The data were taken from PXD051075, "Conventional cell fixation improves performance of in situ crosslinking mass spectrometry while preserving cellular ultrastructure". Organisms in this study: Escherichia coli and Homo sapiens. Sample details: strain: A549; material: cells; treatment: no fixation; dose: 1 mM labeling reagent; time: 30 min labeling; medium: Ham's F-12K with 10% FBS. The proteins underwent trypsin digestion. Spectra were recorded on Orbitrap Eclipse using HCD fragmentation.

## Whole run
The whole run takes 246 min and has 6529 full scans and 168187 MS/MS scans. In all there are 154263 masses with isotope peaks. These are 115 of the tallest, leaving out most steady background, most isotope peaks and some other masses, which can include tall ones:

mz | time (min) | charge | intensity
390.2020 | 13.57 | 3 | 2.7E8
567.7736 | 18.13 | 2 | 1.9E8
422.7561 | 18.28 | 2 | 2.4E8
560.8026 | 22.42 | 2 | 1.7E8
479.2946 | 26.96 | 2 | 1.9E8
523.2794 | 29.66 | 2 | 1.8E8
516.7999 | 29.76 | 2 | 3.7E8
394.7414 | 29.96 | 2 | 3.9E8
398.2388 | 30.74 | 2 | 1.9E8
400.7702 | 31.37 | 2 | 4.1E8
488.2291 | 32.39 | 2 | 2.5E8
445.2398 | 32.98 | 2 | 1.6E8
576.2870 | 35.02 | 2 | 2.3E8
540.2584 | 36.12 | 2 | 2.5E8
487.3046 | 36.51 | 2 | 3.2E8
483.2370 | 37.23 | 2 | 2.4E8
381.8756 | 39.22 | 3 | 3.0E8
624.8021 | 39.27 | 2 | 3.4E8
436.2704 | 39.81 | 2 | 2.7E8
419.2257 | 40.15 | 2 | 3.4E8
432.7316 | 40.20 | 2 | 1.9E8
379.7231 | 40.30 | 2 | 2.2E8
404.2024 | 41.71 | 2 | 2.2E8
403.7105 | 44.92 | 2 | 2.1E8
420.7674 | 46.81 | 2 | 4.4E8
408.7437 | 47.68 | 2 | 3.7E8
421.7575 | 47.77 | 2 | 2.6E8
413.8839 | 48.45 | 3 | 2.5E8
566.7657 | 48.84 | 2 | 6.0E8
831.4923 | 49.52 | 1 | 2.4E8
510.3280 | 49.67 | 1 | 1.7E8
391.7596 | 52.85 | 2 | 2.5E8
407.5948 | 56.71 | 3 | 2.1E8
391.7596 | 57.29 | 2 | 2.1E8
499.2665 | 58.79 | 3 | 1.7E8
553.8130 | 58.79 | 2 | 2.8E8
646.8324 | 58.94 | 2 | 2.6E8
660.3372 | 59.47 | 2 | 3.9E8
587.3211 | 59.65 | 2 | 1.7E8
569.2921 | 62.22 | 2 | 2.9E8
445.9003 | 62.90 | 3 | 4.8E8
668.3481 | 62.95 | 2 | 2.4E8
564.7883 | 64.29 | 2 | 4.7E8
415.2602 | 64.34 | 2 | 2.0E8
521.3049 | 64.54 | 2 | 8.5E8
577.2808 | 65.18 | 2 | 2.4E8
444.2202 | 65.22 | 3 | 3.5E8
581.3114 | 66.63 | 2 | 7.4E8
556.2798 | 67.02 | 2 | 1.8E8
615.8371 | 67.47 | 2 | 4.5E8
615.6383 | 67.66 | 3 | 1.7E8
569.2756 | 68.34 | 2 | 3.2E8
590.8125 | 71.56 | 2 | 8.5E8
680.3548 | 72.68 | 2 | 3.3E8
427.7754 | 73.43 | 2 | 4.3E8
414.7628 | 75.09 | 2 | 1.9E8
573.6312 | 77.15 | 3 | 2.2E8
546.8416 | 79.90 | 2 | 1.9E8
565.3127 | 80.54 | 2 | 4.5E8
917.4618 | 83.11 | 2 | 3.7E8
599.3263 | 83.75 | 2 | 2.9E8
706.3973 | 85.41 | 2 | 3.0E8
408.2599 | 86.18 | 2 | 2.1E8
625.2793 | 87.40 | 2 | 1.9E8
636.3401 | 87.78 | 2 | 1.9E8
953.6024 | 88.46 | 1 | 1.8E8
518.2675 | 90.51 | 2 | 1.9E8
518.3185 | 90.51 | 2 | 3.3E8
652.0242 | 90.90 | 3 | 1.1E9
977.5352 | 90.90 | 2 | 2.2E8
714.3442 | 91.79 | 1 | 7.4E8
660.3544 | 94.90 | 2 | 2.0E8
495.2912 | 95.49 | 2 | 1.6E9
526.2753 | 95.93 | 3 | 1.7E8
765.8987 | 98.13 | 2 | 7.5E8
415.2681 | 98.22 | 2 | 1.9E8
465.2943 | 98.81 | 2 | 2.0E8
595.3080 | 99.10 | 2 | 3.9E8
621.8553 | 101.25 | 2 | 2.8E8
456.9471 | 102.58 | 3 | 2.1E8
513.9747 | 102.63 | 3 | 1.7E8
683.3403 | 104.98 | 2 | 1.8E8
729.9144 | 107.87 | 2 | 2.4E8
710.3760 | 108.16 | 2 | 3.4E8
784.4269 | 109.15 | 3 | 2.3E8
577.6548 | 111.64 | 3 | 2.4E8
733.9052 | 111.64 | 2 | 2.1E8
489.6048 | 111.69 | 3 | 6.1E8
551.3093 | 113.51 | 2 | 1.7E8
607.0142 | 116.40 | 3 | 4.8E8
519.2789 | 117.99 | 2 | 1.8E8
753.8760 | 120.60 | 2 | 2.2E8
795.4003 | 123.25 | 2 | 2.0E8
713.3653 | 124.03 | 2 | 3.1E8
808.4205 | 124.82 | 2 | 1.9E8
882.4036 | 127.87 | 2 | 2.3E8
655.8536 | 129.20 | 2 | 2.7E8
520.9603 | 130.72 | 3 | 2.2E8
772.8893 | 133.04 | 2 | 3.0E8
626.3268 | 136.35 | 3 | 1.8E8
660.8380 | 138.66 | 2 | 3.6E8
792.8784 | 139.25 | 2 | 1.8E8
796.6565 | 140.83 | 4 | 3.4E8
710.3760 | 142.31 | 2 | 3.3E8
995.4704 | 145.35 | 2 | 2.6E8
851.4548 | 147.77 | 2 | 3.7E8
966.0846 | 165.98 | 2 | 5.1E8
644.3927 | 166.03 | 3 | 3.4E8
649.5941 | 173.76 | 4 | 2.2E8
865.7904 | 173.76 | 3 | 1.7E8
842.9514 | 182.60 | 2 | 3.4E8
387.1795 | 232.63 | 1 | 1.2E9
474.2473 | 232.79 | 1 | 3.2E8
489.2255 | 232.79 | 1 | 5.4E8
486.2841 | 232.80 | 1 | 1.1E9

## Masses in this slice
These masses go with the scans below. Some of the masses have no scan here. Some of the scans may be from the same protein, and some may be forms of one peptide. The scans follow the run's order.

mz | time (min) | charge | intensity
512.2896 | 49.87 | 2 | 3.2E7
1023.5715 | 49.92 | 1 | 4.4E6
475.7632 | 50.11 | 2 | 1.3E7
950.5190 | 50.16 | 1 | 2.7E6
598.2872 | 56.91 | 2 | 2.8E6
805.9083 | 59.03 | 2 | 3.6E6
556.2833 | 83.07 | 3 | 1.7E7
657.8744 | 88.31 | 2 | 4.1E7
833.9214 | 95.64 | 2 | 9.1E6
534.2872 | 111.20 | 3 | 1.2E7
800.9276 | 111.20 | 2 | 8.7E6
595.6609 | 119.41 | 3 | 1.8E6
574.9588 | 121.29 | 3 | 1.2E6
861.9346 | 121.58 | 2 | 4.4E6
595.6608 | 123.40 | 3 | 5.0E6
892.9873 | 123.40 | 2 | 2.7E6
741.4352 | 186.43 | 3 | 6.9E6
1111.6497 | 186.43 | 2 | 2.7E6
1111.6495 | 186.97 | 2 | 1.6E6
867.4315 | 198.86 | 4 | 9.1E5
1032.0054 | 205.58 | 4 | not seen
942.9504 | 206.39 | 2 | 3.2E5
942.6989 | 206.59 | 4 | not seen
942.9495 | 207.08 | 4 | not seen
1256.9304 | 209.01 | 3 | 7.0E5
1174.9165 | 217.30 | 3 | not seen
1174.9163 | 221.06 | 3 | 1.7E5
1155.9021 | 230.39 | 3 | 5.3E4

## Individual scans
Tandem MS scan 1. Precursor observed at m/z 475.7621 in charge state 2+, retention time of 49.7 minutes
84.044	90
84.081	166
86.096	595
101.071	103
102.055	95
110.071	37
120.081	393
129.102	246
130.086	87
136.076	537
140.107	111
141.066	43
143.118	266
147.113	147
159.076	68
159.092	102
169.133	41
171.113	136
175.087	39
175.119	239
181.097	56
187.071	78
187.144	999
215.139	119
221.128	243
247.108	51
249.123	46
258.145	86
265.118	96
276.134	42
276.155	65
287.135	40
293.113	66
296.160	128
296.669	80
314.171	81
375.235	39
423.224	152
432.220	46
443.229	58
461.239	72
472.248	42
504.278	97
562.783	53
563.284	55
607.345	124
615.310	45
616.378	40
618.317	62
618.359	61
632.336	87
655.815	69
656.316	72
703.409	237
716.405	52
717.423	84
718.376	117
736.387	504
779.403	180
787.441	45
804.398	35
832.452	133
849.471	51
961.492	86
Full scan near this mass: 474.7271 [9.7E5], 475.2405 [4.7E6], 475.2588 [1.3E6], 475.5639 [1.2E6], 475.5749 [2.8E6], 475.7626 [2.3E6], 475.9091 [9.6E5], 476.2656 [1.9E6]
Possible peptides:
1. TIEK(+56.03)FEK (90%)
Fragment ions: 84.044: immonium E-H2O, 84.081: immonium K-NH3, 86.096: immonium L/I, 102.055: immonium E, 120.081: immonium F, 129.102: y1-H2O, 130.086: y1-NH3, 147.113: y1, 187.144: a2, 215.139: b2, 258.145: y2-H2O, 276.155: y2, 296.160: EK(+56.03)-H2O internal, 314.171: EK(+56.03) internal, 423.224: y3, 443.229: EK(+56.03)F-H2O internal, 461.239: EK(+56.03)F internal, 607.345: y4, 718.376: y5-H2O, 736.387: y5, 832.452: y6-NH3, 849.471: y6

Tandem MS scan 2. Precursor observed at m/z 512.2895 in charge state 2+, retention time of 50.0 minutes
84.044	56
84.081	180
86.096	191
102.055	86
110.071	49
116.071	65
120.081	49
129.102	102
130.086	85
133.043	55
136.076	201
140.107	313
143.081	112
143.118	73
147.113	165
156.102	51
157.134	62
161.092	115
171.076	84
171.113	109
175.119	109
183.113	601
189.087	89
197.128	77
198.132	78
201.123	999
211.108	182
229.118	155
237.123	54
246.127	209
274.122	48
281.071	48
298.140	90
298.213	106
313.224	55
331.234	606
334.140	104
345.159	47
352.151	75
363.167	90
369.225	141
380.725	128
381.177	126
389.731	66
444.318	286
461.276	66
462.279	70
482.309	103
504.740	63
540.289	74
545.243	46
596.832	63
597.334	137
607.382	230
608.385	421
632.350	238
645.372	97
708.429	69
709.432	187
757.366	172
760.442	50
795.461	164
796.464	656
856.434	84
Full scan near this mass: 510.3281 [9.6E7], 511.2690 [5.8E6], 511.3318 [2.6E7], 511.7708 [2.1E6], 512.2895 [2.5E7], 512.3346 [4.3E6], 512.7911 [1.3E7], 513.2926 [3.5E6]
Possible peptides:
1. EVSTYIK(+56.03)K (90%)
Fragment ions: 84.044: immonium E-H2O, 84.081: immonium K-NH3, 86.096: immonium L/I, 102.055: a1, 129.102: y1-H2O, 130.086: y1-NH3, 136.076: immonium Y, 147.113: y1, 201.123: a2, 211.108: b2-H2O, 229.118: b2, 298.140: b3-H2O, 313.224: y2-H2O, 331.234: y2, 334.140: STY-H2O internal, 352.151: STY internal, 444.318: y3, 461.276: YIK(+56.03) internal, 607.382: y4, 708.429: y5, 795.461: y6

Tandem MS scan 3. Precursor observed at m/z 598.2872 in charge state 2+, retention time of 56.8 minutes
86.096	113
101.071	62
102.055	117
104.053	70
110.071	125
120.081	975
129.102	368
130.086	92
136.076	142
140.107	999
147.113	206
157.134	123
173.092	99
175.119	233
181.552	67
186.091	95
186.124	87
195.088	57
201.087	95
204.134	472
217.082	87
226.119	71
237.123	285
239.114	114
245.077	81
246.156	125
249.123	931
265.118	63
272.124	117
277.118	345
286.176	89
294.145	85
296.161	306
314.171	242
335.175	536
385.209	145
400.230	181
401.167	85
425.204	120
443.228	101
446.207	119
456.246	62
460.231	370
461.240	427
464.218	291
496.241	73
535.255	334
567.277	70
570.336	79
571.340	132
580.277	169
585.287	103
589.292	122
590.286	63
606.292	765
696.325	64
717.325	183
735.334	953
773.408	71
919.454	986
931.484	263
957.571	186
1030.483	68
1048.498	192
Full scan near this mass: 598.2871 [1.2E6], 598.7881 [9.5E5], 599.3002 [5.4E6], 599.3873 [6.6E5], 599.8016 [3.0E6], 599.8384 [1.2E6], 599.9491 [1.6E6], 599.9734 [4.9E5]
Possible peptides:
1. FEK(+56.03)EAAEMGK (90%)
Fragment ions: 102.055: immonium E, 104.053: immonium M, 120.081: immonium F, 129.102: y1-H2O, 130.086: y1-NH3, 147.113: y1, 173.092: EA-CO internal, 186.124: y2-H2O, 201.087: EA internal, 204.134: y2, 249.123: a2, 272.124: EAA internal, 277.118: b2, 286.176: EK(+56.03)-CO internal, 296.161: EK(+56.03)-H2O internal, 314.171: EK(+56.03) internal, 335.175: y3, 385.209: K(+56.03)EA internal, 401.167: EAAE internal, 443.228: b3-H2O, 446.207: y4-H2O, 456.246: K(+56.03)EAA internal, 460.231: y8++, 461.240: b3, 464.218: y4, 535.255: y5, 590.286: b4, 606.292: y6, 717.325: y7-H2O, 735.334: y7, 919.454: y8, 1030.483: y9-H2O, 1048.498: y9

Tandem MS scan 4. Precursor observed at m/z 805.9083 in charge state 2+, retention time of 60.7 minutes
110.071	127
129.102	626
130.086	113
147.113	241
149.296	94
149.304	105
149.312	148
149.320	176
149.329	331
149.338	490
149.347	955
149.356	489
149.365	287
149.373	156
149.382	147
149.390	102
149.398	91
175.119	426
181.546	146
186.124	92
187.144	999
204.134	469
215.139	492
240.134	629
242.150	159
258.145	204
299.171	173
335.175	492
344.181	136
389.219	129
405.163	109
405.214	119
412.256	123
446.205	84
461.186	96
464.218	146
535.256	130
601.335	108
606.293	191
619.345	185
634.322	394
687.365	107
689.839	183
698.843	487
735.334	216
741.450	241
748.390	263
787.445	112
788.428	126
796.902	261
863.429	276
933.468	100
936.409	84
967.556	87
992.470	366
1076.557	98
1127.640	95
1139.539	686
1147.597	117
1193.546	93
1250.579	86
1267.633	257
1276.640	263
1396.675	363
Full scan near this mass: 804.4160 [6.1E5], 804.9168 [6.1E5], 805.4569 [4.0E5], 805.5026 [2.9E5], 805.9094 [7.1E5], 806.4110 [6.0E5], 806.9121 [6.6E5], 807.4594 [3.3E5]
Against scan 3, the neutral mass is about 415.24 Da heavier. The peaks in common include that scan's y1, y2, y3, y4, y5, y6 and y7.
Possible peptides:
1. TIEKFEKEAAEMGK (99%)
Fragment ions: 129.102: y1-H2O, 130.086: y1-NH3, 147.113: y1, 186.124: y2-H2O, 187.144: a2, 204.134: y2, 215.139: b2, 240.134: EK-H2O internal, 258.145: EK internal, 335.175: y3, 344.181: b3, 405.214: EKF internal, 446.205: y4-H2O, 464.218: y4, 535.256: y5, 601.335: b5-H2O, 606.293: y6, 619.345: b5, 634.322: y11++, 689.839: y12-H2O++, 698.843: y12++, 735.334: y7, 748.390: b6, 796.902: precursor-H2O++, 863.429: y8, 992.470: y9, 1076.557: b9, 1139.539: y10, 1147.597: b10, 1267.633: y11, 1276.640: b11, 1396.675: y12

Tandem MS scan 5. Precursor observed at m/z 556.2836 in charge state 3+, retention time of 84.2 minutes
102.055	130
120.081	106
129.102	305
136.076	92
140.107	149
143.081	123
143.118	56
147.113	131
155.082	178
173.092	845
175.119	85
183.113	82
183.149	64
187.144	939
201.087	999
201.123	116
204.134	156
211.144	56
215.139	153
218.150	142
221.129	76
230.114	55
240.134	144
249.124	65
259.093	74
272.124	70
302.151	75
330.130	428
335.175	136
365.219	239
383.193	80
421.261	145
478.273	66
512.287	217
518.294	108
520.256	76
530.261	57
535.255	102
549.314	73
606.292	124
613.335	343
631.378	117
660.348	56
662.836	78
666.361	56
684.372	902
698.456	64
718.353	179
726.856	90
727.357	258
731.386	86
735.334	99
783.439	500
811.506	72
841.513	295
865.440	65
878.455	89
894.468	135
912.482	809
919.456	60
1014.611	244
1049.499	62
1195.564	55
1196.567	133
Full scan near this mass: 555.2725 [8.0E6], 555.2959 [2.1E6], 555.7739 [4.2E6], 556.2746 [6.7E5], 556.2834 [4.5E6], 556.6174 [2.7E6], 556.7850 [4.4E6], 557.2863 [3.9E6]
Relative to scan 4, the neutral mass is about 56.03 Da heavier. Shared peaks include scan 4's b2, y1, y2, y3, y5, y6 and y7. Shifted by that mass, divided by the ion's charge: scan 4's y8 to 919.456, y10 to 1195.564, y12++ to 726.856.
Possible peptides:
1. TIEKFEK(+56.03)EAAEMGK (75%)
Fragment ions: 102.055: immonium E, 120.081: immonium F, 129.102: y1-H2O, 147.113: y1, 187.144: a2, 204.134: y2, 215.139: b2, 335.175: y3, 535.255: y5, 606.292: y6, 726.856: y12++, 735.334: y7, 919.456: y8, 1195.564: y10

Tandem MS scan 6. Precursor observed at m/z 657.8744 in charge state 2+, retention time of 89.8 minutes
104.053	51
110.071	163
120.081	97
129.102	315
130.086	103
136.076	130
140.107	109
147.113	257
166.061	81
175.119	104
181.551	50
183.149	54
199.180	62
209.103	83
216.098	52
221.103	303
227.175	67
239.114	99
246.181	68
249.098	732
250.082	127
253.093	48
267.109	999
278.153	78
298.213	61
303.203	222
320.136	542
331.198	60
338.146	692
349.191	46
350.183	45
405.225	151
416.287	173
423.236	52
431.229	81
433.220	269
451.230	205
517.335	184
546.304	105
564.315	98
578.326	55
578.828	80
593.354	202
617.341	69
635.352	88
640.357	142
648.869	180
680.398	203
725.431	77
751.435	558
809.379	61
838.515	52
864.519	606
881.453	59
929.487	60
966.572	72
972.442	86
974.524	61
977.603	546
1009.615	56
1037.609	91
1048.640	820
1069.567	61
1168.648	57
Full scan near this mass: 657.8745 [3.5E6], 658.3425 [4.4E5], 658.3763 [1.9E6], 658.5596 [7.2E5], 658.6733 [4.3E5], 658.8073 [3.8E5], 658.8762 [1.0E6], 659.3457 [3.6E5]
Possible peptides:
1. EHALLAYTLGVK (99%)
Fragment ions: 110.071: immonium H, 129.102: y1-H2O, 130.086: y1-NH3, 136.076: immonium Y, 147.113: y1, 199.180: LL-CO internal, 209.103: HA internal, 227.175: LL internal, 239.114: a2, 246.181: y2, 249.098: b2-H2O, 267.109: b2, 298.213: ALL internal, 303.203: y3, 320.136: b3-H2O, 338.146: b3, 416.287: y4, 423.236: a4, 433.220: b4-H2O, 451.230: b4, 517.335: y5, 546.304: b5-H2O, 564.315: b5, 593.354: y11++, 617.341: b6-H2O, 635.352: b6, 648.869: precursor-H2O++, 680.398: y6, 751.435: y7, 864.519: y8, 881.453: b8-H2O, 977.603: y9, 1048.640: y10, 1069.567: b10, 1168.648: b11

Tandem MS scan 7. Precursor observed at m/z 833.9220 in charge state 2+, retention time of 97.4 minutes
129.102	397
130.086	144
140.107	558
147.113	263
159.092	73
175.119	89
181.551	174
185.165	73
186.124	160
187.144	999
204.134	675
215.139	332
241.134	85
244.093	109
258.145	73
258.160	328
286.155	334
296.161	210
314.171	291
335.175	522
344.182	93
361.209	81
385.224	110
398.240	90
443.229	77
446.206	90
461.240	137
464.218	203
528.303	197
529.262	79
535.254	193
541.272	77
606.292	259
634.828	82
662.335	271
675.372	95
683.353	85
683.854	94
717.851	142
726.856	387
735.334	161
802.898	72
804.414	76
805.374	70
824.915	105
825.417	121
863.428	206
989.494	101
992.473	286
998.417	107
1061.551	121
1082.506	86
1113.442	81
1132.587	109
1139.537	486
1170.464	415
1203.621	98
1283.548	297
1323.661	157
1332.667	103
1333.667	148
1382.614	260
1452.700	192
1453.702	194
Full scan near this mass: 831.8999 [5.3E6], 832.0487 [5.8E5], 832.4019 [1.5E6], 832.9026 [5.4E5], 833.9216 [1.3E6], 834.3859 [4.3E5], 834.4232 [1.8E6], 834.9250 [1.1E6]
Against scan 4, the neutral mass is about 56.03 Da heavier. Recurring here: that scan's y3, y4, y5, y6, y7, y8, y9 and y10. Shifted by that mass: scan 4's b5 to 675.372, b6 to 804.414, b9 to 1132.587, b10 to 1203.621, b11 to 1332.667.
Possible peptides:
1. TIEK(+56.03)FEKEAAEMGK (90%)
Fragment ions: 129.102: y1-H2O, 130.086: y1-NH3, 147.113: y1, 186.124: y2-H2O, 187.144: a2, 204.134: y2, 215.139: b2, 258.145: EK internal, 296.161: EK(+56.03)-H2O internal, 314.171: EK(+56.03) internal, 335.175: y3, 344.182: b3, 443.229: EK(+56.03)F-H2O internal, 446.206: y4-H2O, 461.240: EK(+56.03)F internal, 464.218: y4, 528.303: b4, 535.254: y5, 606.292: y6, 662.335: y11++, 675.372: b5, 717.851: y12-H2O++, 726.856: y12++, 735.334: y7, 804.414: b6, 824.915: precursor-H2O++, 825.417: precursor-H2O++ 13C, 863.428: y8, 992.473: y9, 1061.551: b8, 1132.587: b9, 1139.537: y10, 1203.621: b10, 1323.661: y11, 1332.667: b11, 1333.667: b11 13C, 1452.700: y12, 1453.702: y12 13C

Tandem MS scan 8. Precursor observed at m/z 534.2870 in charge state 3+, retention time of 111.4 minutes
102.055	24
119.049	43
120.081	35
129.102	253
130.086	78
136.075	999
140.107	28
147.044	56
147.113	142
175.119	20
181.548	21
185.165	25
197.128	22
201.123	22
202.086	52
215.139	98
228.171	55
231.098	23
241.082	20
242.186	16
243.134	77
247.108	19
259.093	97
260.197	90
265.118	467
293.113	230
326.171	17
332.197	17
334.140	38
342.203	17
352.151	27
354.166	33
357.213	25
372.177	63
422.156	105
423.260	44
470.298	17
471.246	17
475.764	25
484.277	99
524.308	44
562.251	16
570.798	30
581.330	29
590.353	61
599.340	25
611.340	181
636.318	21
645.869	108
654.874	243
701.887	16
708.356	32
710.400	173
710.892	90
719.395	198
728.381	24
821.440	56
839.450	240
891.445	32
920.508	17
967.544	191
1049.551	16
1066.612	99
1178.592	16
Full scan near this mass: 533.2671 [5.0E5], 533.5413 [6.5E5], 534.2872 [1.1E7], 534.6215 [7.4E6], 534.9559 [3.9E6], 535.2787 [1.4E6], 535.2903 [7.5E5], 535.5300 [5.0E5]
Possible peptides:
1. YEEIVKEVSTYIK (99%)
Fragment ions: 102.055: immonium E, 129.102: y1-H2O, 130.086: y1-NH3, 136.075: immonium Y, 147.113: y1, 215.139: EI-CO internal, 228.171: VK internal, 231.098: EE-CO internal, 241.082: EE-H2O internal, 242.186: y2-H2O, 243.134: EI internal, 259.093: EE internal, 260.197: y2, 265.118: a2, 293.113: b2, 334.140: STY-H2O internal, 342.203: EIV internal, 352.151: STY internal, 354.166: EEI-H2O internal, 357.213: VKE internal, 372.177: EEI internal, 422.156: b3, 423.260: y3, 470.298: EIVK internal, 471.246: EEIV internal, 475.764: y8-NH3++, 484.277: y8++, 524.308: y4, 590.353: y10++, 611.340: y5, 645.869: y11-H2O++, 654.874: y11++, 719.395: y12++, 821.440: y7-H2O, 839.450: y7, 891.445: b7, 967.544: y8, 1066.612: y9, 1178.592: b10

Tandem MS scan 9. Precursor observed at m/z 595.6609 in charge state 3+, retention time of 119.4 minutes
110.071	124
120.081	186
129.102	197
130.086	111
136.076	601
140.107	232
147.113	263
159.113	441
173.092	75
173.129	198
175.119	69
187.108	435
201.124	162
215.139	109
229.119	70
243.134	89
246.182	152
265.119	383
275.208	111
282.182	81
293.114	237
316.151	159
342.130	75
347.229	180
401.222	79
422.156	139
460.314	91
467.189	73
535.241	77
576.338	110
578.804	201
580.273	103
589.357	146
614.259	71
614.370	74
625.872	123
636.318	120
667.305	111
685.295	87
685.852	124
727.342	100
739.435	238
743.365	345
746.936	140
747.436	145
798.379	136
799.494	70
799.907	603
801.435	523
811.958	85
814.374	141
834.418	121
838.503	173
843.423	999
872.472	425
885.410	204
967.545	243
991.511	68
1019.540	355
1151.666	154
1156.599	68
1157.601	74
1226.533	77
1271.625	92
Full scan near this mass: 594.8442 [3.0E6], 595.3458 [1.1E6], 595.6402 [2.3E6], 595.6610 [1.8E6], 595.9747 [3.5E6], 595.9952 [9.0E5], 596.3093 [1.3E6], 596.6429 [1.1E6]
Against scan 8, the neutral mass is about 184.12 Da heavier. The peaks in common include scan 8's b2, b3 and y1. Shifted by that mass, divided by the ion's charge: scan 8's y8 to 1151.666 (y9 here), y8++ to 576.338 (y9++ here), y11++ to 746.936 (y12++ here).
Possible peptides:
1. YEEIVK(+56.03)EVSTYIKK (90%)
Fragment ions: 129.102: y1-H2O, 130.086: y1-NH3, 136.076: immonium Y, 147.113: y1, 265.119: a2, 275.208: y2, 293.114: b2, 316.151: EVS internal, 422.156: b3, 535.241: b4, 576.338: y9++, 625.872: y10++, 739.435: y6, 746.936: y12++, 747.436: y12++ 13C, 838.503: y7, 967.545: y8, 1151.666: y9

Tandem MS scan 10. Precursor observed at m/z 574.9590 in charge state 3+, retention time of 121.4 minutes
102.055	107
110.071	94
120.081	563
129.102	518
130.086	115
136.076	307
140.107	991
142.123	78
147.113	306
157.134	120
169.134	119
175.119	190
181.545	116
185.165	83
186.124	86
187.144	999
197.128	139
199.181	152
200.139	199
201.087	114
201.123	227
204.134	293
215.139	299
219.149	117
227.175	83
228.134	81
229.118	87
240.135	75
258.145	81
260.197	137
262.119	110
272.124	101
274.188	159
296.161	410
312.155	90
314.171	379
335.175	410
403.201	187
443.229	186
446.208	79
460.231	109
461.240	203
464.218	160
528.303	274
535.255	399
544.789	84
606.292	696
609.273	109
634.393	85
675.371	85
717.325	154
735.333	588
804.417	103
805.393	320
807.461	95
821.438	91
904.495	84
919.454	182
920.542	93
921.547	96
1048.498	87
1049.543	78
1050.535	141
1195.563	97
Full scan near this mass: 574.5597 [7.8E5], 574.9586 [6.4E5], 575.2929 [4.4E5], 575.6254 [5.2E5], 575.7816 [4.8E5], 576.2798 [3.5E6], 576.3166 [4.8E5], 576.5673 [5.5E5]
Against scan 7, this peptide measures about 56.03 Da heavier. Shared peaks include scan 7's b6, y1, y2, y3, y4, y5, y6 and y7. Moved by the same mass: that scan's y8 to 919.454, y9 to 1048.498, y10 to 1195.563.
Possible peptides:
1. TIEK(+56.03)FEK(+56.03)EAAEMGK (90%)
Fragment ions: 102.055: immonium E, 120.081: immonium F, 129.102: y1-H2O, 130.086: y1-NH3, 147.113: y1, 186.124: y2-H2O, 187.144: a2, 197.128: b2-H2O, 201.087: EA internal, 204.134: y2, 215.139: b2, 272.124: EAA internal, 296.161: EK(+56.03)-H2O internal, 314.171: EK(+56.03) internal, 335.175: y3, 443.229: EK(+56.03)F-H2O internal, 446.208: y4-H2O, 460.231: y8++, 461.240: EK(+56.03)F internal, 464.218: y4, 528.303: b4, 535.255: y5, 606.292: y6, 675.371: b5, 717.325: y7-H2O, 735.333: y7, 804.417: b6, 919.454: y8, 1048.498: y9, 1195.563: y10

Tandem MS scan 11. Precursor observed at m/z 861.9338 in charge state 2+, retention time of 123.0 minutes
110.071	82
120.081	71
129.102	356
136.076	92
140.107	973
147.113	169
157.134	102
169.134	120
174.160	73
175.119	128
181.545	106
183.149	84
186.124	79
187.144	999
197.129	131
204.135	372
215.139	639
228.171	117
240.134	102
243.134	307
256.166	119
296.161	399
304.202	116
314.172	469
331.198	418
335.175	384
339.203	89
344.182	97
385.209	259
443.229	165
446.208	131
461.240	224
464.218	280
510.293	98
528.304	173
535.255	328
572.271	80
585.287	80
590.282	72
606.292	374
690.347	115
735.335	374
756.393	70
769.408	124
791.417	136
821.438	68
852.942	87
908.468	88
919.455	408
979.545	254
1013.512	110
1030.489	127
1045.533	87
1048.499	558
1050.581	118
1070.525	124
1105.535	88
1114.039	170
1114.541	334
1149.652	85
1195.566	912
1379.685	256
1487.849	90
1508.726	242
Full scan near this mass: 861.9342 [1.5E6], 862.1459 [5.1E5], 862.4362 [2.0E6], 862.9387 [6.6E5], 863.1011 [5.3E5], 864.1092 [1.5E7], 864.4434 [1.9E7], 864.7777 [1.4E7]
The same neutral mass as scan 10, at another charge, but 2 min later. Recurring here: that scan's y3, y4, y5, y6, y7, y8, y9 and y10.
Possible peptides:
1. TIEK(+56.03)FEK(+56.03)EAAEMGK (90%)
Fragment ions: 120.081: immonium F, 129.102: y1-H2O, 147.113: y1, 186.124: y2-H2O, 187.144: a2, 197.129: b2-H2O, 204.135: y2, 215.139: b2, 243.134: IE internal, 296.161: EK(+56.03)-H2O internal, 314.172: EK(+56.03) internal, 335.175: y3, 344.182: b3, 385.209: K(+56.03)EA internal, 443.229: EK(+56.03)F-H2O internal, 446.208: y4-H2O, 461.240: EK(+56.03)F internal, 464.218: y4, 510.293: b4-H2O, 528.304: b4, 535.255: y5, 590.282: EK(+56.03)FE internal, 606.292: y6, 690.347: y11++, 735.335: y7, 919.455: y8, 1030.489: y9-H2O, 1048.499: y9, 1195.566: y10, 1379.685: y11, 1508.726: y12

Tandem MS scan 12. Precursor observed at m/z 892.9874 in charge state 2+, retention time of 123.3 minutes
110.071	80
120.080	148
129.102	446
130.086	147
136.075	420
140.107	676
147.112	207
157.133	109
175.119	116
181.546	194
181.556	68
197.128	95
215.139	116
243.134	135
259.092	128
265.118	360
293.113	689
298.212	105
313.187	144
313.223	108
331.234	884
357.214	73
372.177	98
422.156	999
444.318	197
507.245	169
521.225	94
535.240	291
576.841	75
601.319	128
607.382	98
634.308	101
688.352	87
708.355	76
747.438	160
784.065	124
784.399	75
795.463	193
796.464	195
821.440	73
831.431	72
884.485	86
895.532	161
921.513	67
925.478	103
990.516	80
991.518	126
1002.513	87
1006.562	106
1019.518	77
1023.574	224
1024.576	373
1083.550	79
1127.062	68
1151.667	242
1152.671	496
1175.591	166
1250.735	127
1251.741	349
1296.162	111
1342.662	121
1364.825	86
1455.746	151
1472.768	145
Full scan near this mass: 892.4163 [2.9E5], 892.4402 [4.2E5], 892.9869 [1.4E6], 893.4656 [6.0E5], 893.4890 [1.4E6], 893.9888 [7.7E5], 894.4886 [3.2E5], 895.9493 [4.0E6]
Same neutral mass as scan 9, at another charge, but 4 min later. A modification may sit on another residue here, which would move the fragments between the two sites. Recurring here: that scan's b2, b3, b4, y1 and y9.
Possible peptides:
1. YEEIVKEVSTYIK(+56.03)K (90%)
Fragment ions: 129.102: y1-H2O, 130.086: y1-NH3, 136.075: immonium Y, 147.112: y1, 215.139: EI-CO internal, 243.134: EI internal, 259.092: EE internal, 265.118: a2, 293.113: b2, 298.212: IK(+56.03) internal, 313.223: y2-H2O, 331.234: y2, 357.214: VKE internal, 372.177: EEI internal, 422.156: b3, 444.318: y3, 507.245: a4, 535.240: b4, 607.382: y4, 634.308: b5, 795.463: y6, 796.464: y6 13C, 990.516: b8, 1023.574: y8, 1151.667: y9, 1250.735: y10

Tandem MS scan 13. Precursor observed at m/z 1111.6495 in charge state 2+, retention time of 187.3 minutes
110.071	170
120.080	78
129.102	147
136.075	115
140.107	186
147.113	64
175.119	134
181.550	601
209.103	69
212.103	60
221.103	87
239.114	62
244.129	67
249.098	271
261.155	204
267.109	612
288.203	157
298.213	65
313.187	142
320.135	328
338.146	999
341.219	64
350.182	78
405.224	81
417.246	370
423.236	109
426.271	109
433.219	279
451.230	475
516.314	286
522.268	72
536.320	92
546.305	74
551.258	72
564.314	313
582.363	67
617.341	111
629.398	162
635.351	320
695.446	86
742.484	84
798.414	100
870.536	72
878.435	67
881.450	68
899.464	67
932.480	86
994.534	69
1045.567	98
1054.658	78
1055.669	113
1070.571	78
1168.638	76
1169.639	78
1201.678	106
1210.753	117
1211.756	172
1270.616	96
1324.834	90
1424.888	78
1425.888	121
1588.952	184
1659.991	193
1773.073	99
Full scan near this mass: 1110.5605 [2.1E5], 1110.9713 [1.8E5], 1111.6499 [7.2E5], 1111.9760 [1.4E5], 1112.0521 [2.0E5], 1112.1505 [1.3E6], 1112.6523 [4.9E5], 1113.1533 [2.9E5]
Relative to scan 6, this peptide measures about 907.55 Da heavier. Recurring here: that scan's b2, b3, b4, b5, b6, b11 and y1. Shifted by that mass: that scan's y3 to 1210.753 (y11 here), y5 to 1424.888 (y13 here).
Possible peptides:
1. EHALLAYTLGVK(+56.03)QLIVGVNK (90%)
Fragment ions: 110.071: immonium H, 129.102: y1-H2O, 136.075: immonium Y, 147.113: y1, 209.103: HA internal, 239.114: a2, 244.129: y2-NH3, 249.098: b2-H2O, 261.155: y2, 267.109: b2, 298.213: ALL internal, 313.187: K(+56.03)Q internal, 320.135: b3-H2O, 338.146: b3, 341.219: GVK(+56.03) internal, 417.246: y4, 423.236: a4, 426.271: K(+56.03)QL internal, 433.219: b4-H2O, 451.230: b4, 516.314: y5, 536.320: a5, 546.305: b5-H2O, 564.314: b5, 617.341: b6-H2O, 629.398: y6, 635.351: b6, 742.484: y7, 798.414: b7, 870.536: y8, 881.450: b8-H2O, 899.464: b8, 994.534: b9-H2O, 1054.658: y9, 1168.638: b11, 1169.639: b11 13C, 1210.753: y11, 1211.756: y11 13C, 1424.888: y13, 1425.888: y13 13C

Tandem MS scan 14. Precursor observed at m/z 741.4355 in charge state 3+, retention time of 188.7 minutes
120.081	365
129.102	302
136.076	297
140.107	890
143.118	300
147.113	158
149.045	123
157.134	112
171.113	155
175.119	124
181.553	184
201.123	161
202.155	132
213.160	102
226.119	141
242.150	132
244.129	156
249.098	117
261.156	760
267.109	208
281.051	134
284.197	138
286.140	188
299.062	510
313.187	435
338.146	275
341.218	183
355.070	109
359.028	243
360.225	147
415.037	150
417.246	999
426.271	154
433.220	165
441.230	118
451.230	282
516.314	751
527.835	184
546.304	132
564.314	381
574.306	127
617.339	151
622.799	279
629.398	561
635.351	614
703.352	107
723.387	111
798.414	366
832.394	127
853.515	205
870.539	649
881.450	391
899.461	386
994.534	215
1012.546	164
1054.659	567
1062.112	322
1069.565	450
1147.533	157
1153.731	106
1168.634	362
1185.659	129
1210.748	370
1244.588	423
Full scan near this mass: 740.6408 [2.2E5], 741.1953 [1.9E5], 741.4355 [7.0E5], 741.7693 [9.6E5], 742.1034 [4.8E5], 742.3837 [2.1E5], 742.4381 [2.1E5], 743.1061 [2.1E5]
Same neutral mass as scan 13, at another charge. The peaks in common include scan 13's y1, y2, y4, y5, y6, y8, y9 and y11.
Possible peptides:
1. EHALLAYTLGVK(+56.03)QLIVGVNK (90%)
Fragment ions: 129.102: y1-H2O, 136.076: immonium Y, 143.118: LG-CO internal, 147.113: y1, 171.113: LG internal, 213.160: IV internal, 226.119: b4++, 242.150: QL internal, 244.129: y2-NH3, 249.098: b2-H2O, 261.156: y2, 267.109: b2, 284.197: VK(+56.03) internal, 313.187: K(+56.03)Q internal, 338.146: b3, 341.218: GVK(+56.03) internal, 360.225: y3, 417.246: y4, 426.271: K(+56.03)QL internal, 433.220: b4-H2O, 441.230: b8-H2O++, 451.230: b4, 516.314: y5, 527.835: y9++, 546.304: b5-H2O, 564.314: b5, 617.339: b6-H2O, 629.398: y6, 635.351: b6, 798.414: b7, 853.515: y8-NH3, 870.539: y8, 881.450: b8-H2O, 899.461: b8, 994.534: b9-H2O, 1012.546: b9, 1054.659: y9, 1069.565: b10, 1153.731: y10, 1168.634: b11, 1210.748: y11

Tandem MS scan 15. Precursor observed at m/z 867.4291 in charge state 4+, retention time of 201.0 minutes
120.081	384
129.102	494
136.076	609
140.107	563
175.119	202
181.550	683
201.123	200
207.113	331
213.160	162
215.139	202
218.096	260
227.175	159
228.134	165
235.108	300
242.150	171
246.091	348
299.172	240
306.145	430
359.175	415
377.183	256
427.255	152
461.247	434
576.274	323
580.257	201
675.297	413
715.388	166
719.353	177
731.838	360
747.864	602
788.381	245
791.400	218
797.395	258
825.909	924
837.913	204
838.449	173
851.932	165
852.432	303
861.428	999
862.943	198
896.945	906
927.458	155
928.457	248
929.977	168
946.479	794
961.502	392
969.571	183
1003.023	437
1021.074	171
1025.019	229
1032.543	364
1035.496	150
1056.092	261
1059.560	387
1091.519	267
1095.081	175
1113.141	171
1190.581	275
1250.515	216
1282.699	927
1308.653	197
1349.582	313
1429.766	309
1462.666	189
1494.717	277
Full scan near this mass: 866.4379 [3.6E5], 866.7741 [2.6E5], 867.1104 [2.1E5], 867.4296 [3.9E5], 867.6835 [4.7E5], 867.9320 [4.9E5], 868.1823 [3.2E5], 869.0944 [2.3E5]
Possible peptides:
1. NMITGTSQADC(+57.02)AVLIVAAGVGEFEAGISKN(+0.98)GQTR (98%)
Fragment ions: 120.081: immonium F, 175.119: y1, 201.123: IS internal, 213.160: VL internal, 215.139: IT internal, 218.096: a2, 227.175: LI internal, 228.134: AGV internal, 242.150: VAA internal, 246.091: b2, 299.172: VAAG internal, 359.175: b3, 461.247: y4, 576.274: y5, 719.353: y13++, 747.864: y14++, 791.400: y7, 797.395: y15++, 825.909: y16++, 861.428: y17++, 896.945: y18++, 946.479: y19++, 961.502: y9, 1003.023: y20++, 1032.543: y10, 1059.560: y21++, 1250.515: b12, 1308.653: y12, 1349.582: b13, 1462.666: b14, 1494.717: y14

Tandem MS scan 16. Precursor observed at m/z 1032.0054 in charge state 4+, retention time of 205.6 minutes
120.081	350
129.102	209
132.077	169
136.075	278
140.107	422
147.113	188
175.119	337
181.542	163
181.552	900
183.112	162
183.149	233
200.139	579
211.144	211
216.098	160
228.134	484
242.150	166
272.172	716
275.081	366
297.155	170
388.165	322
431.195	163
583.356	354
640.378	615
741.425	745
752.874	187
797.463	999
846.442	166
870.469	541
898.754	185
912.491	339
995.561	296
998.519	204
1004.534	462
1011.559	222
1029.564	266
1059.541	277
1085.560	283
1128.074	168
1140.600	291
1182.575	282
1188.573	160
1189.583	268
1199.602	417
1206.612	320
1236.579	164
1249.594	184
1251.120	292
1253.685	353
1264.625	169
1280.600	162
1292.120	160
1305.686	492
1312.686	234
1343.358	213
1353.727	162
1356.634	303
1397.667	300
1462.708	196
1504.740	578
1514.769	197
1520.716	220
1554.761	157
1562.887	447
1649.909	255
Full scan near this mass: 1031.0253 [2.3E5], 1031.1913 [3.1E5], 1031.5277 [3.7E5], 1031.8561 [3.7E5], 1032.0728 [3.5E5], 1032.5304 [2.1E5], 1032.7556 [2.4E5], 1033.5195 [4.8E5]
Possible peptides:
1. KIGYNPDTVAFVPISGWNGDNMLEPSANMPWFK(+56.03)GWK selected as M+2 (35%)
Fragment ions: 120.081: immonium F, 129.102: y1-H2O, 136.075: immonium Y, 147.113: y1, 752.874: y12++, 1004.534: y7, 1059.541: b10, 1189.583: b11-NH3, 1206.612: b11, 1305.686: b12, 1504.740: y12

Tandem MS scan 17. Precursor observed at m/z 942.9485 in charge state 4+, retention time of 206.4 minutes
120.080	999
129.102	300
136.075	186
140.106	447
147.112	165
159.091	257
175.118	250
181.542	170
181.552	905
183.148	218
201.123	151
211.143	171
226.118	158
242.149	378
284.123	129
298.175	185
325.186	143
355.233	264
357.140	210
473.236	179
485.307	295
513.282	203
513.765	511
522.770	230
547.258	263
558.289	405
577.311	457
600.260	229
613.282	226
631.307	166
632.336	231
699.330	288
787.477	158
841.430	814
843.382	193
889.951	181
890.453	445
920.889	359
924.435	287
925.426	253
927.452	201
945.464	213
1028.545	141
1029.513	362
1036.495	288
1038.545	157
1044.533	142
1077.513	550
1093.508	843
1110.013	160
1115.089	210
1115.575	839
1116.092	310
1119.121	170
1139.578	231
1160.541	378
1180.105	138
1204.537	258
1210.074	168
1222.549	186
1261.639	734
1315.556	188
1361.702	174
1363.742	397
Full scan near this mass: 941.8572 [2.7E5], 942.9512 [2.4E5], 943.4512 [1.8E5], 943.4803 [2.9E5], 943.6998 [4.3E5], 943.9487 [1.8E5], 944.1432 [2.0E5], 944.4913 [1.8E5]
Possible peptides:
1. K(+56.03)IGYNPDTVAFVPISGWN(+0.98)GDNMLEPSANM(+15.99)PWFK (30%)
2. K(+56.03)IGYNPDTVAFVPISGWNGDN(+0.98)MLEPSANM(+15.99)PWFK (5%)
Fragment ions (best match): 120.080: immonium F, 129.102: y1-H2O, 136.075: immonium Y, 147.112: y1, 159.091: immonium W, 298.175: PIS internal, 355.233: b3, 473.236: b8++, 513.765: b9-H2O++, 522.770: b9++, 547.258: y9++, 558.289: b10++, 577.311: y4, 631.307: PDTVAF internal, 632.336: b5, 927.452: b8-H2O, 945.464: b8, 1029.513: y9-CH4SO, 1044.533: b9, 1093.508: y9, 1115.575: b10, 1204.537: y21++, 1222.549: y10, 1361.702: b12

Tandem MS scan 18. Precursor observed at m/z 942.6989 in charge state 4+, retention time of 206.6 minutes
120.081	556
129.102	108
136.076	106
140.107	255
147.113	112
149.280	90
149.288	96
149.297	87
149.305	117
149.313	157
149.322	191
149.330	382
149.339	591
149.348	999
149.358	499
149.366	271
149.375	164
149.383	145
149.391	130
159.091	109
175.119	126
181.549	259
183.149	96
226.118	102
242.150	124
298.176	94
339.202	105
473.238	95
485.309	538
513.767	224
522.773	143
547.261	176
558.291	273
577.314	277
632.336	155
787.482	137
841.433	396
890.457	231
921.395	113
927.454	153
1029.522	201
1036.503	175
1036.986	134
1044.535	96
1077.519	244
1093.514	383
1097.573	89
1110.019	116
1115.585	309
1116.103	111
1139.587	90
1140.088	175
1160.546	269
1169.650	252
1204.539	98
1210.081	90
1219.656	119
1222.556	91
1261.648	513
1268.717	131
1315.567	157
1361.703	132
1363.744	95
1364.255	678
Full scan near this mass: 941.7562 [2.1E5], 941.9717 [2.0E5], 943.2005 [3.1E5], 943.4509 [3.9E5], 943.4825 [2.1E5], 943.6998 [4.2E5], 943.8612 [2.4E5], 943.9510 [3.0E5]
Possible peptides:
1. K(+56.03)IGYNPDTVAFVPISGWNGDNMLEPSANM(+15.99)PWFK (35%)
Fragment ions: 120.081: immonium F, 129.102: y1-H2O, 136.076: immonium Y, 147.113: y1, 159.091: immonium W, 298.176: PIS internal, 473.238: b8++, 513.767: b9-H2O++, 522.773: b9++, 547.261: y9++, 558.291: b10++, 577.314: y4, 632.336: b5, 927.454: b8-H2O, 1029.522: y9-CH4SO, 1044.535: b9, 1093.514: y9, 1097.573: b10-H2O, 1115.585: b10, 1204.539: y10-H2O, 1222.556: y10, 1361.703: b12

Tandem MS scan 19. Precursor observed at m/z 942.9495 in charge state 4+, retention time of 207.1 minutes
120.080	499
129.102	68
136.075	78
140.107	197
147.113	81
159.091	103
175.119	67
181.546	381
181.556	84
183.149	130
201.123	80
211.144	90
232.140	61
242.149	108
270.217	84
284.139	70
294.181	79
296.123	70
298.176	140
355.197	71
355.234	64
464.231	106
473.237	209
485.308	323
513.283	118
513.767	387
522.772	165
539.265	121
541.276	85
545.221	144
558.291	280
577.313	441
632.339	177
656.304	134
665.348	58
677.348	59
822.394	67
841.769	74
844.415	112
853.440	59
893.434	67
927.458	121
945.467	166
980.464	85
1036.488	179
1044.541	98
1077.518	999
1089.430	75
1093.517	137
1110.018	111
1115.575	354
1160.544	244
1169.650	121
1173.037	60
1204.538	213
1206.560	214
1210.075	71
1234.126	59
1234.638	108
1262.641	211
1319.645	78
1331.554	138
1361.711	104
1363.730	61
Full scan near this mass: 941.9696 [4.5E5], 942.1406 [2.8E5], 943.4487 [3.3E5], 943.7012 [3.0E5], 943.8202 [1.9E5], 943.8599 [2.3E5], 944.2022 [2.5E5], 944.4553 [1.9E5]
Possible peptides:
1. K(+56.03)IGYNPDTVAFVPISGWN(+0.98)GDNM(+15.99)LEPSANMPWFK (60%)
2. K(+56.03)IGYNPDTVAFVPISGWNGDN(+0.98)M(+15.99)LEPSANMPWFK (10%)
Fragment ions (best match): 120.080: immonium F, 129.102: y1-H2O, 136.075: immonium Y, 147.113: y1, 159.091: immonium W, 183.149: PI-CO internal, 201.123: TV internal, 211.144: PI internal, 270.217: a2, 284.139: PW internal, 294.181: y2, 298.176: PIS internal, 355.197: PISG internal, 355.234: b3, 464.231: b8-H2O++, 473.237: b8++, 513.767: b9-H2O++, 522.772: b9++, 539.265: y9++, 541.276: PISGW internal, 558.291: b10++, 577.313: y4, 632.339: b5, 656.304: PISGWN(+0.98) internal, 822.394: y6, 844.415: b7, 893.434: y7, 927.458: b8-H2O, 945.467: b8, 980.464: y8, 1044.541: b9, 1077.518: y9, 1115.575: b10, 1204.538: y21++, 1206.560: y10, 1234.638: a11, 1262.641: b11, 1319.645: y11, 1361.711: b12

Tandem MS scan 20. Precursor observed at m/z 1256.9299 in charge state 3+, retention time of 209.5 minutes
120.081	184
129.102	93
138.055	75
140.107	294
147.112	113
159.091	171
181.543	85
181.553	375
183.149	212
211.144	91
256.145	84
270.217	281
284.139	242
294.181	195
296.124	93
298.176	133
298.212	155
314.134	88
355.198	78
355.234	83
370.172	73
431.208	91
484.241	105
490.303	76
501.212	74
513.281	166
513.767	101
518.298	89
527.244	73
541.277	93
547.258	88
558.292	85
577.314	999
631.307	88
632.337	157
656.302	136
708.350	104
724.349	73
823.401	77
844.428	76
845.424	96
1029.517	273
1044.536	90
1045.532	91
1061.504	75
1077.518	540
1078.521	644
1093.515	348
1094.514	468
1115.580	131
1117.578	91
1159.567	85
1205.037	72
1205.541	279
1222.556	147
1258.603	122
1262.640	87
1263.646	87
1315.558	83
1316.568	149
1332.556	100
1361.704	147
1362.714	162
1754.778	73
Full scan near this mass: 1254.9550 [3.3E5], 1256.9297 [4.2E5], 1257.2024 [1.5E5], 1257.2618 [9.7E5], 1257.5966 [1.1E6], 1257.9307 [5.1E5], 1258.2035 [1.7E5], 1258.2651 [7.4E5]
Possible peptides:
1. K(+57.02)IGYNPDTVAFVPISGWNGDNMLEPSANM(+15.99)PWFK (20%)
2. KIGYNPD(+57.02)TVAFVPISGWNGDNMLEPSANM(+15.99)PWFK (20%)
Too few site-determining ions to place the modification firmly.
Fragment ions (best match): 120.081: immonium F, 129.102: y1-H2O, 147.112: y1, 159.091: immonium W, 294.181: y2, 296.124: PDT-H2O internal, 298.176: PIS internal, 314.134: PDT internal, 355.198: PISG internal, 370.172: PSAN internal, 431.208: PWF internal, 484.241: PDTVA internal, 541.277: PISGW internal, 547.258: y9++, 577.314: y4, 631.307: PDTVAF internal, 724.349: y5, 1029.517: y9-CH4SO, 1045.532: b9, 1093.515: y9, 1094.514: y9 13C, 1205.541: y10-NH3, 1222.556: y10, 1263.646: b11, 1362.714: b12

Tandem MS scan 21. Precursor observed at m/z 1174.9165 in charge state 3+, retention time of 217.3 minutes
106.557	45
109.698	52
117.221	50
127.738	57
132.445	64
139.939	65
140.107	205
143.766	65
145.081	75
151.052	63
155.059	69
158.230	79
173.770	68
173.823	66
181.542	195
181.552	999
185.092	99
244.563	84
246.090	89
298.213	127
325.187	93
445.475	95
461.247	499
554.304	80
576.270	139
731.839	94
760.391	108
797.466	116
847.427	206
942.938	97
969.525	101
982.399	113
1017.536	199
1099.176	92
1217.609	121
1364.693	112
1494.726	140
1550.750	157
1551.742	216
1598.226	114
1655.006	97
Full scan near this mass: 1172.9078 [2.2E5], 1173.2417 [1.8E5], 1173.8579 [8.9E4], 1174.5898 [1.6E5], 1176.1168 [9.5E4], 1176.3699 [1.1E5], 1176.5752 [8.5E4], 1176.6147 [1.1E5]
Possible peptides:
1. NMITGTSQADC(+57.02)AVLIVAAGVGEFEAGISK(+57.02)NGQTR (35%)
Fragment ions: 246.090: b2, 461.247: y4, 760.391: y6, 847.427: y7, 1017.536: y9, 1217.609: y11, 1364.693: y12, 1494.726: y29-H2O++, 1550.750: y14, 1551.742: b31-NH3++

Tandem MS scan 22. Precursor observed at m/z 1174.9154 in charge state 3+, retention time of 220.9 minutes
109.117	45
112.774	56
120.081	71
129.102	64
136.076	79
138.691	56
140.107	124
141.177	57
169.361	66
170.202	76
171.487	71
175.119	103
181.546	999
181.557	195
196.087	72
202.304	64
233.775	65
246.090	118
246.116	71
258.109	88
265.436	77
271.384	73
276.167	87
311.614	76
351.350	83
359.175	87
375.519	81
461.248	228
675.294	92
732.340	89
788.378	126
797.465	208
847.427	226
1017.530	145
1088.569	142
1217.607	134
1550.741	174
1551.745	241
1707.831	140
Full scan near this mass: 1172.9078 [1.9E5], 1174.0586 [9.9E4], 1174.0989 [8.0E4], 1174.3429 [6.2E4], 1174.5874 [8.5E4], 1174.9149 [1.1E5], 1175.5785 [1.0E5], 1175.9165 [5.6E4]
Possible peptides:
1. NMITGTSQADC(+57.02)AVLIVAAGVGEFEAGISK(+57.02)NGQTR (35%)
Fragment ions: 120.081: immonium F, 175.119: y1, 246.090: b2, 258.109: EAG internal, 276.167: y2, 359.175: b3, 461.248: y4, 847.427: y7, 1017.530: y9, 1088.569: y10, 1217.607: y11, 1550.741: y14, 1551.745: b31-NH3++

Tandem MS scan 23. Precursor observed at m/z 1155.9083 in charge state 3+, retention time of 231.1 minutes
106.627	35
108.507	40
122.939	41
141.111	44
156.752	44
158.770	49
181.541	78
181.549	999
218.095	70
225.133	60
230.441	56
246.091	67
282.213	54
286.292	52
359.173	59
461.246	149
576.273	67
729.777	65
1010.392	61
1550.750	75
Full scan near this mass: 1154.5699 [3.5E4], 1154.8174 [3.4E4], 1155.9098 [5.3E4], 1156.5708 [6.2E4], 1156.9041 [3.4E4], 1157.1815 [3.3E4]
Relative to scan 15, this peptide measures about 0.98 Da lighter. Recurring here: scan 15's b2, b3 and y4.
Possible peptides:
1. NMITGTSQADC(+57.02)AVLIVAAGVGEFEAGISKNGQTR (60%)
Fragment ions: 218.095: a2, 246.091: b2, 359.173: b3, 461.246: y4

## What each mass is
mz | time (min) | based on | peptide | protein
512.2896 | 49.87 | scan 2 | EVSTYIK(+56.03)K | EEF1A1 (or a close relative)
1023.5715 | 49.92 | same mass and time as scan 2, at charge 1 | EVSTYIK(+56.03)K | EEF1A1 (or a close relative)
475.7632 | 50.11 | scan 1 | TIEK(+56.03)FEK | EEF1A1 (or a close relative)
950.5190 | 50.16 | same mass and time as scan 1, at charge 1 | TIEK(+56.03)FEK | EEF1A1 (or a close relative)
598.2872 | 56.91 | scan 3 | FEK(+56.03)EAAEMGK | EEF1A1 (or a close relative)
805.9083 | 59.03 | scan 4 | TIEKFEKEAAEMGK | EEF1A1 (or a close relative)
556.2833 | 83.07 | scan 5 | TIEKFEK(+56.03)EAAEMGK (uncertain) | EEF1A1 (or a close relative), if the peptide is right
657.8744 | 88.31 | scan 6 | EHALLAYTLGVK | EEF1A1 (or a close relative)
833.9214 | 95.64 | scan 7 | TIEK(+56.03)FEKEAAEMGK | EEF1A1 (or a close relative)
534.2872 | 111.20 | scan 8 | YEEIVKEVSTYIK | EEF1A1 (or a close relative)
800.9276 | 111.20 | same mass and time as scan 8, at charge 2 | YEEIVKEVSTYIK | EEF1A1 (or a close relative)
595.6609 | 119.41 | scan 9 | YEEIVK(+56.03)EVSTYIKK | EEF1A1 (or a close relative)
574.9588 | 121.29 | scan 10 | TIEK(+56.03)FEK(+56.03)EAAEMGK | EEF1A1 (or a close relative)
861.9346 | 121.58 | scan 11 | TIEK(+56.03)FEK(+56.03)EAAEMGK | EEF1A1 (or a close relative)
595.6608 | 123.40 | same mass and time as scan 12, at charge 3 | YEEIVKEVSTYIK(+56.03)K | EEF1A1 (or a close relative)
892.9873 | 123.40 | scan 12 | YEEIVKEVSTYIK(+56.03)K | EEF1A1 (or a close relative)
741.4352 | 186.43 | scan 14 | EHALLAYTLGVK(+56.03)QLIVGVNK | EEF1A1 (or a close relative)
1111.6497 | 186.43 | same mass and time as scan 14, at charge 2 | EHALLAYTLGVK(+56.03)QLIVGVNK | EEF1A1 (or a close relative)
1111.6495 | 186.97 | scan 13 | EHALLAYTLGVK(+56.03)QLIVGVNK | EEF1A1 (or a close relative)
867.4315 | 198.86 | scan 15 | NMITGTSQADC(+57.02)AVLIVAAGVGEFEAGISKN(+0.98)GQTR | EEF1A1 (or a close relative)
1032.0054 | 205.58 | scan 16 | KIGYNPDTVAFVPISGWNGDNMLEPSANMPWFK(+56.03)GWK selected as M+2 (only a guess) | EEF1A1 (or a close relative), if the peptide is right
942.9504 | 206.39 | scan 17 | K(+56.03)IGYNPDTVAFVPISGWN(+0.98)GDNMLEPSANM(+15.99)PWFK (only a guess) | EEF1A1 (or a close relative), if the peptide is right
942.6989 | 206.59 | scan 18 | K(+56.03)IGYNPDTVAFVPISGWNGDNMLEPSANM(+15.99)PWFK (only a guess) | EEF1A1 (or a close relative), if the peptide is right
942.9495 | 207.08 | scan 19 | K(+56.03)IGYNPDTVAFVPISGWN(+0.98)GDNM(+15.99)LEPSANMPWFK (uncertain) | EEF1A1 (or a close relative), if the peptide is right
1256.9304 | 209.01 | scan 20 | K(+57.02)IGYNPDTVAFVPISGWNGDNMLEPSANM(+15.99)PWFK (only a guess) | EEF1A1 (or a close relative), if the peptide is right
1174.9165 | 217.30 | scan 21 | NMITGTSQADC(+57.02)AVLIVAAGVGEFEAGISK(+57.02)NGQTR (only a guess) | EEF1A1 (or a close relative), if the peptide is right
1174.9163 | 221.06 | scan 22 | NMITGTSQADC(+57.02)AVLIVAAGVGEFEAGISK(+57.02)NGQTR (only a guess) | EEF1A1 (or a close relative), if the peptide is right
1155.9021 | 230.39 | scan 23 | NMITGTSQADC(+57.02)AVLIVAAGVGEFEAGISKNGQTR (uncertain) | EEF1A1 (or a close relative), if the peptide is right

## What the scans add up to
- Scans 1, 2, 3, 4, 6, 7, 8, 9, 10, 11, 12, 13, 14 and 15: 9 peptides of Elongation factor 1-alpha 1 (EEF1A1, P68104). These scans cover residues 38-51, 101-154 and 167-180 of its 462 residues. Each could also come from a close relative. Scans 5, 16, 17, 18, 19, 20, 21, 22 and 23 may belong here too.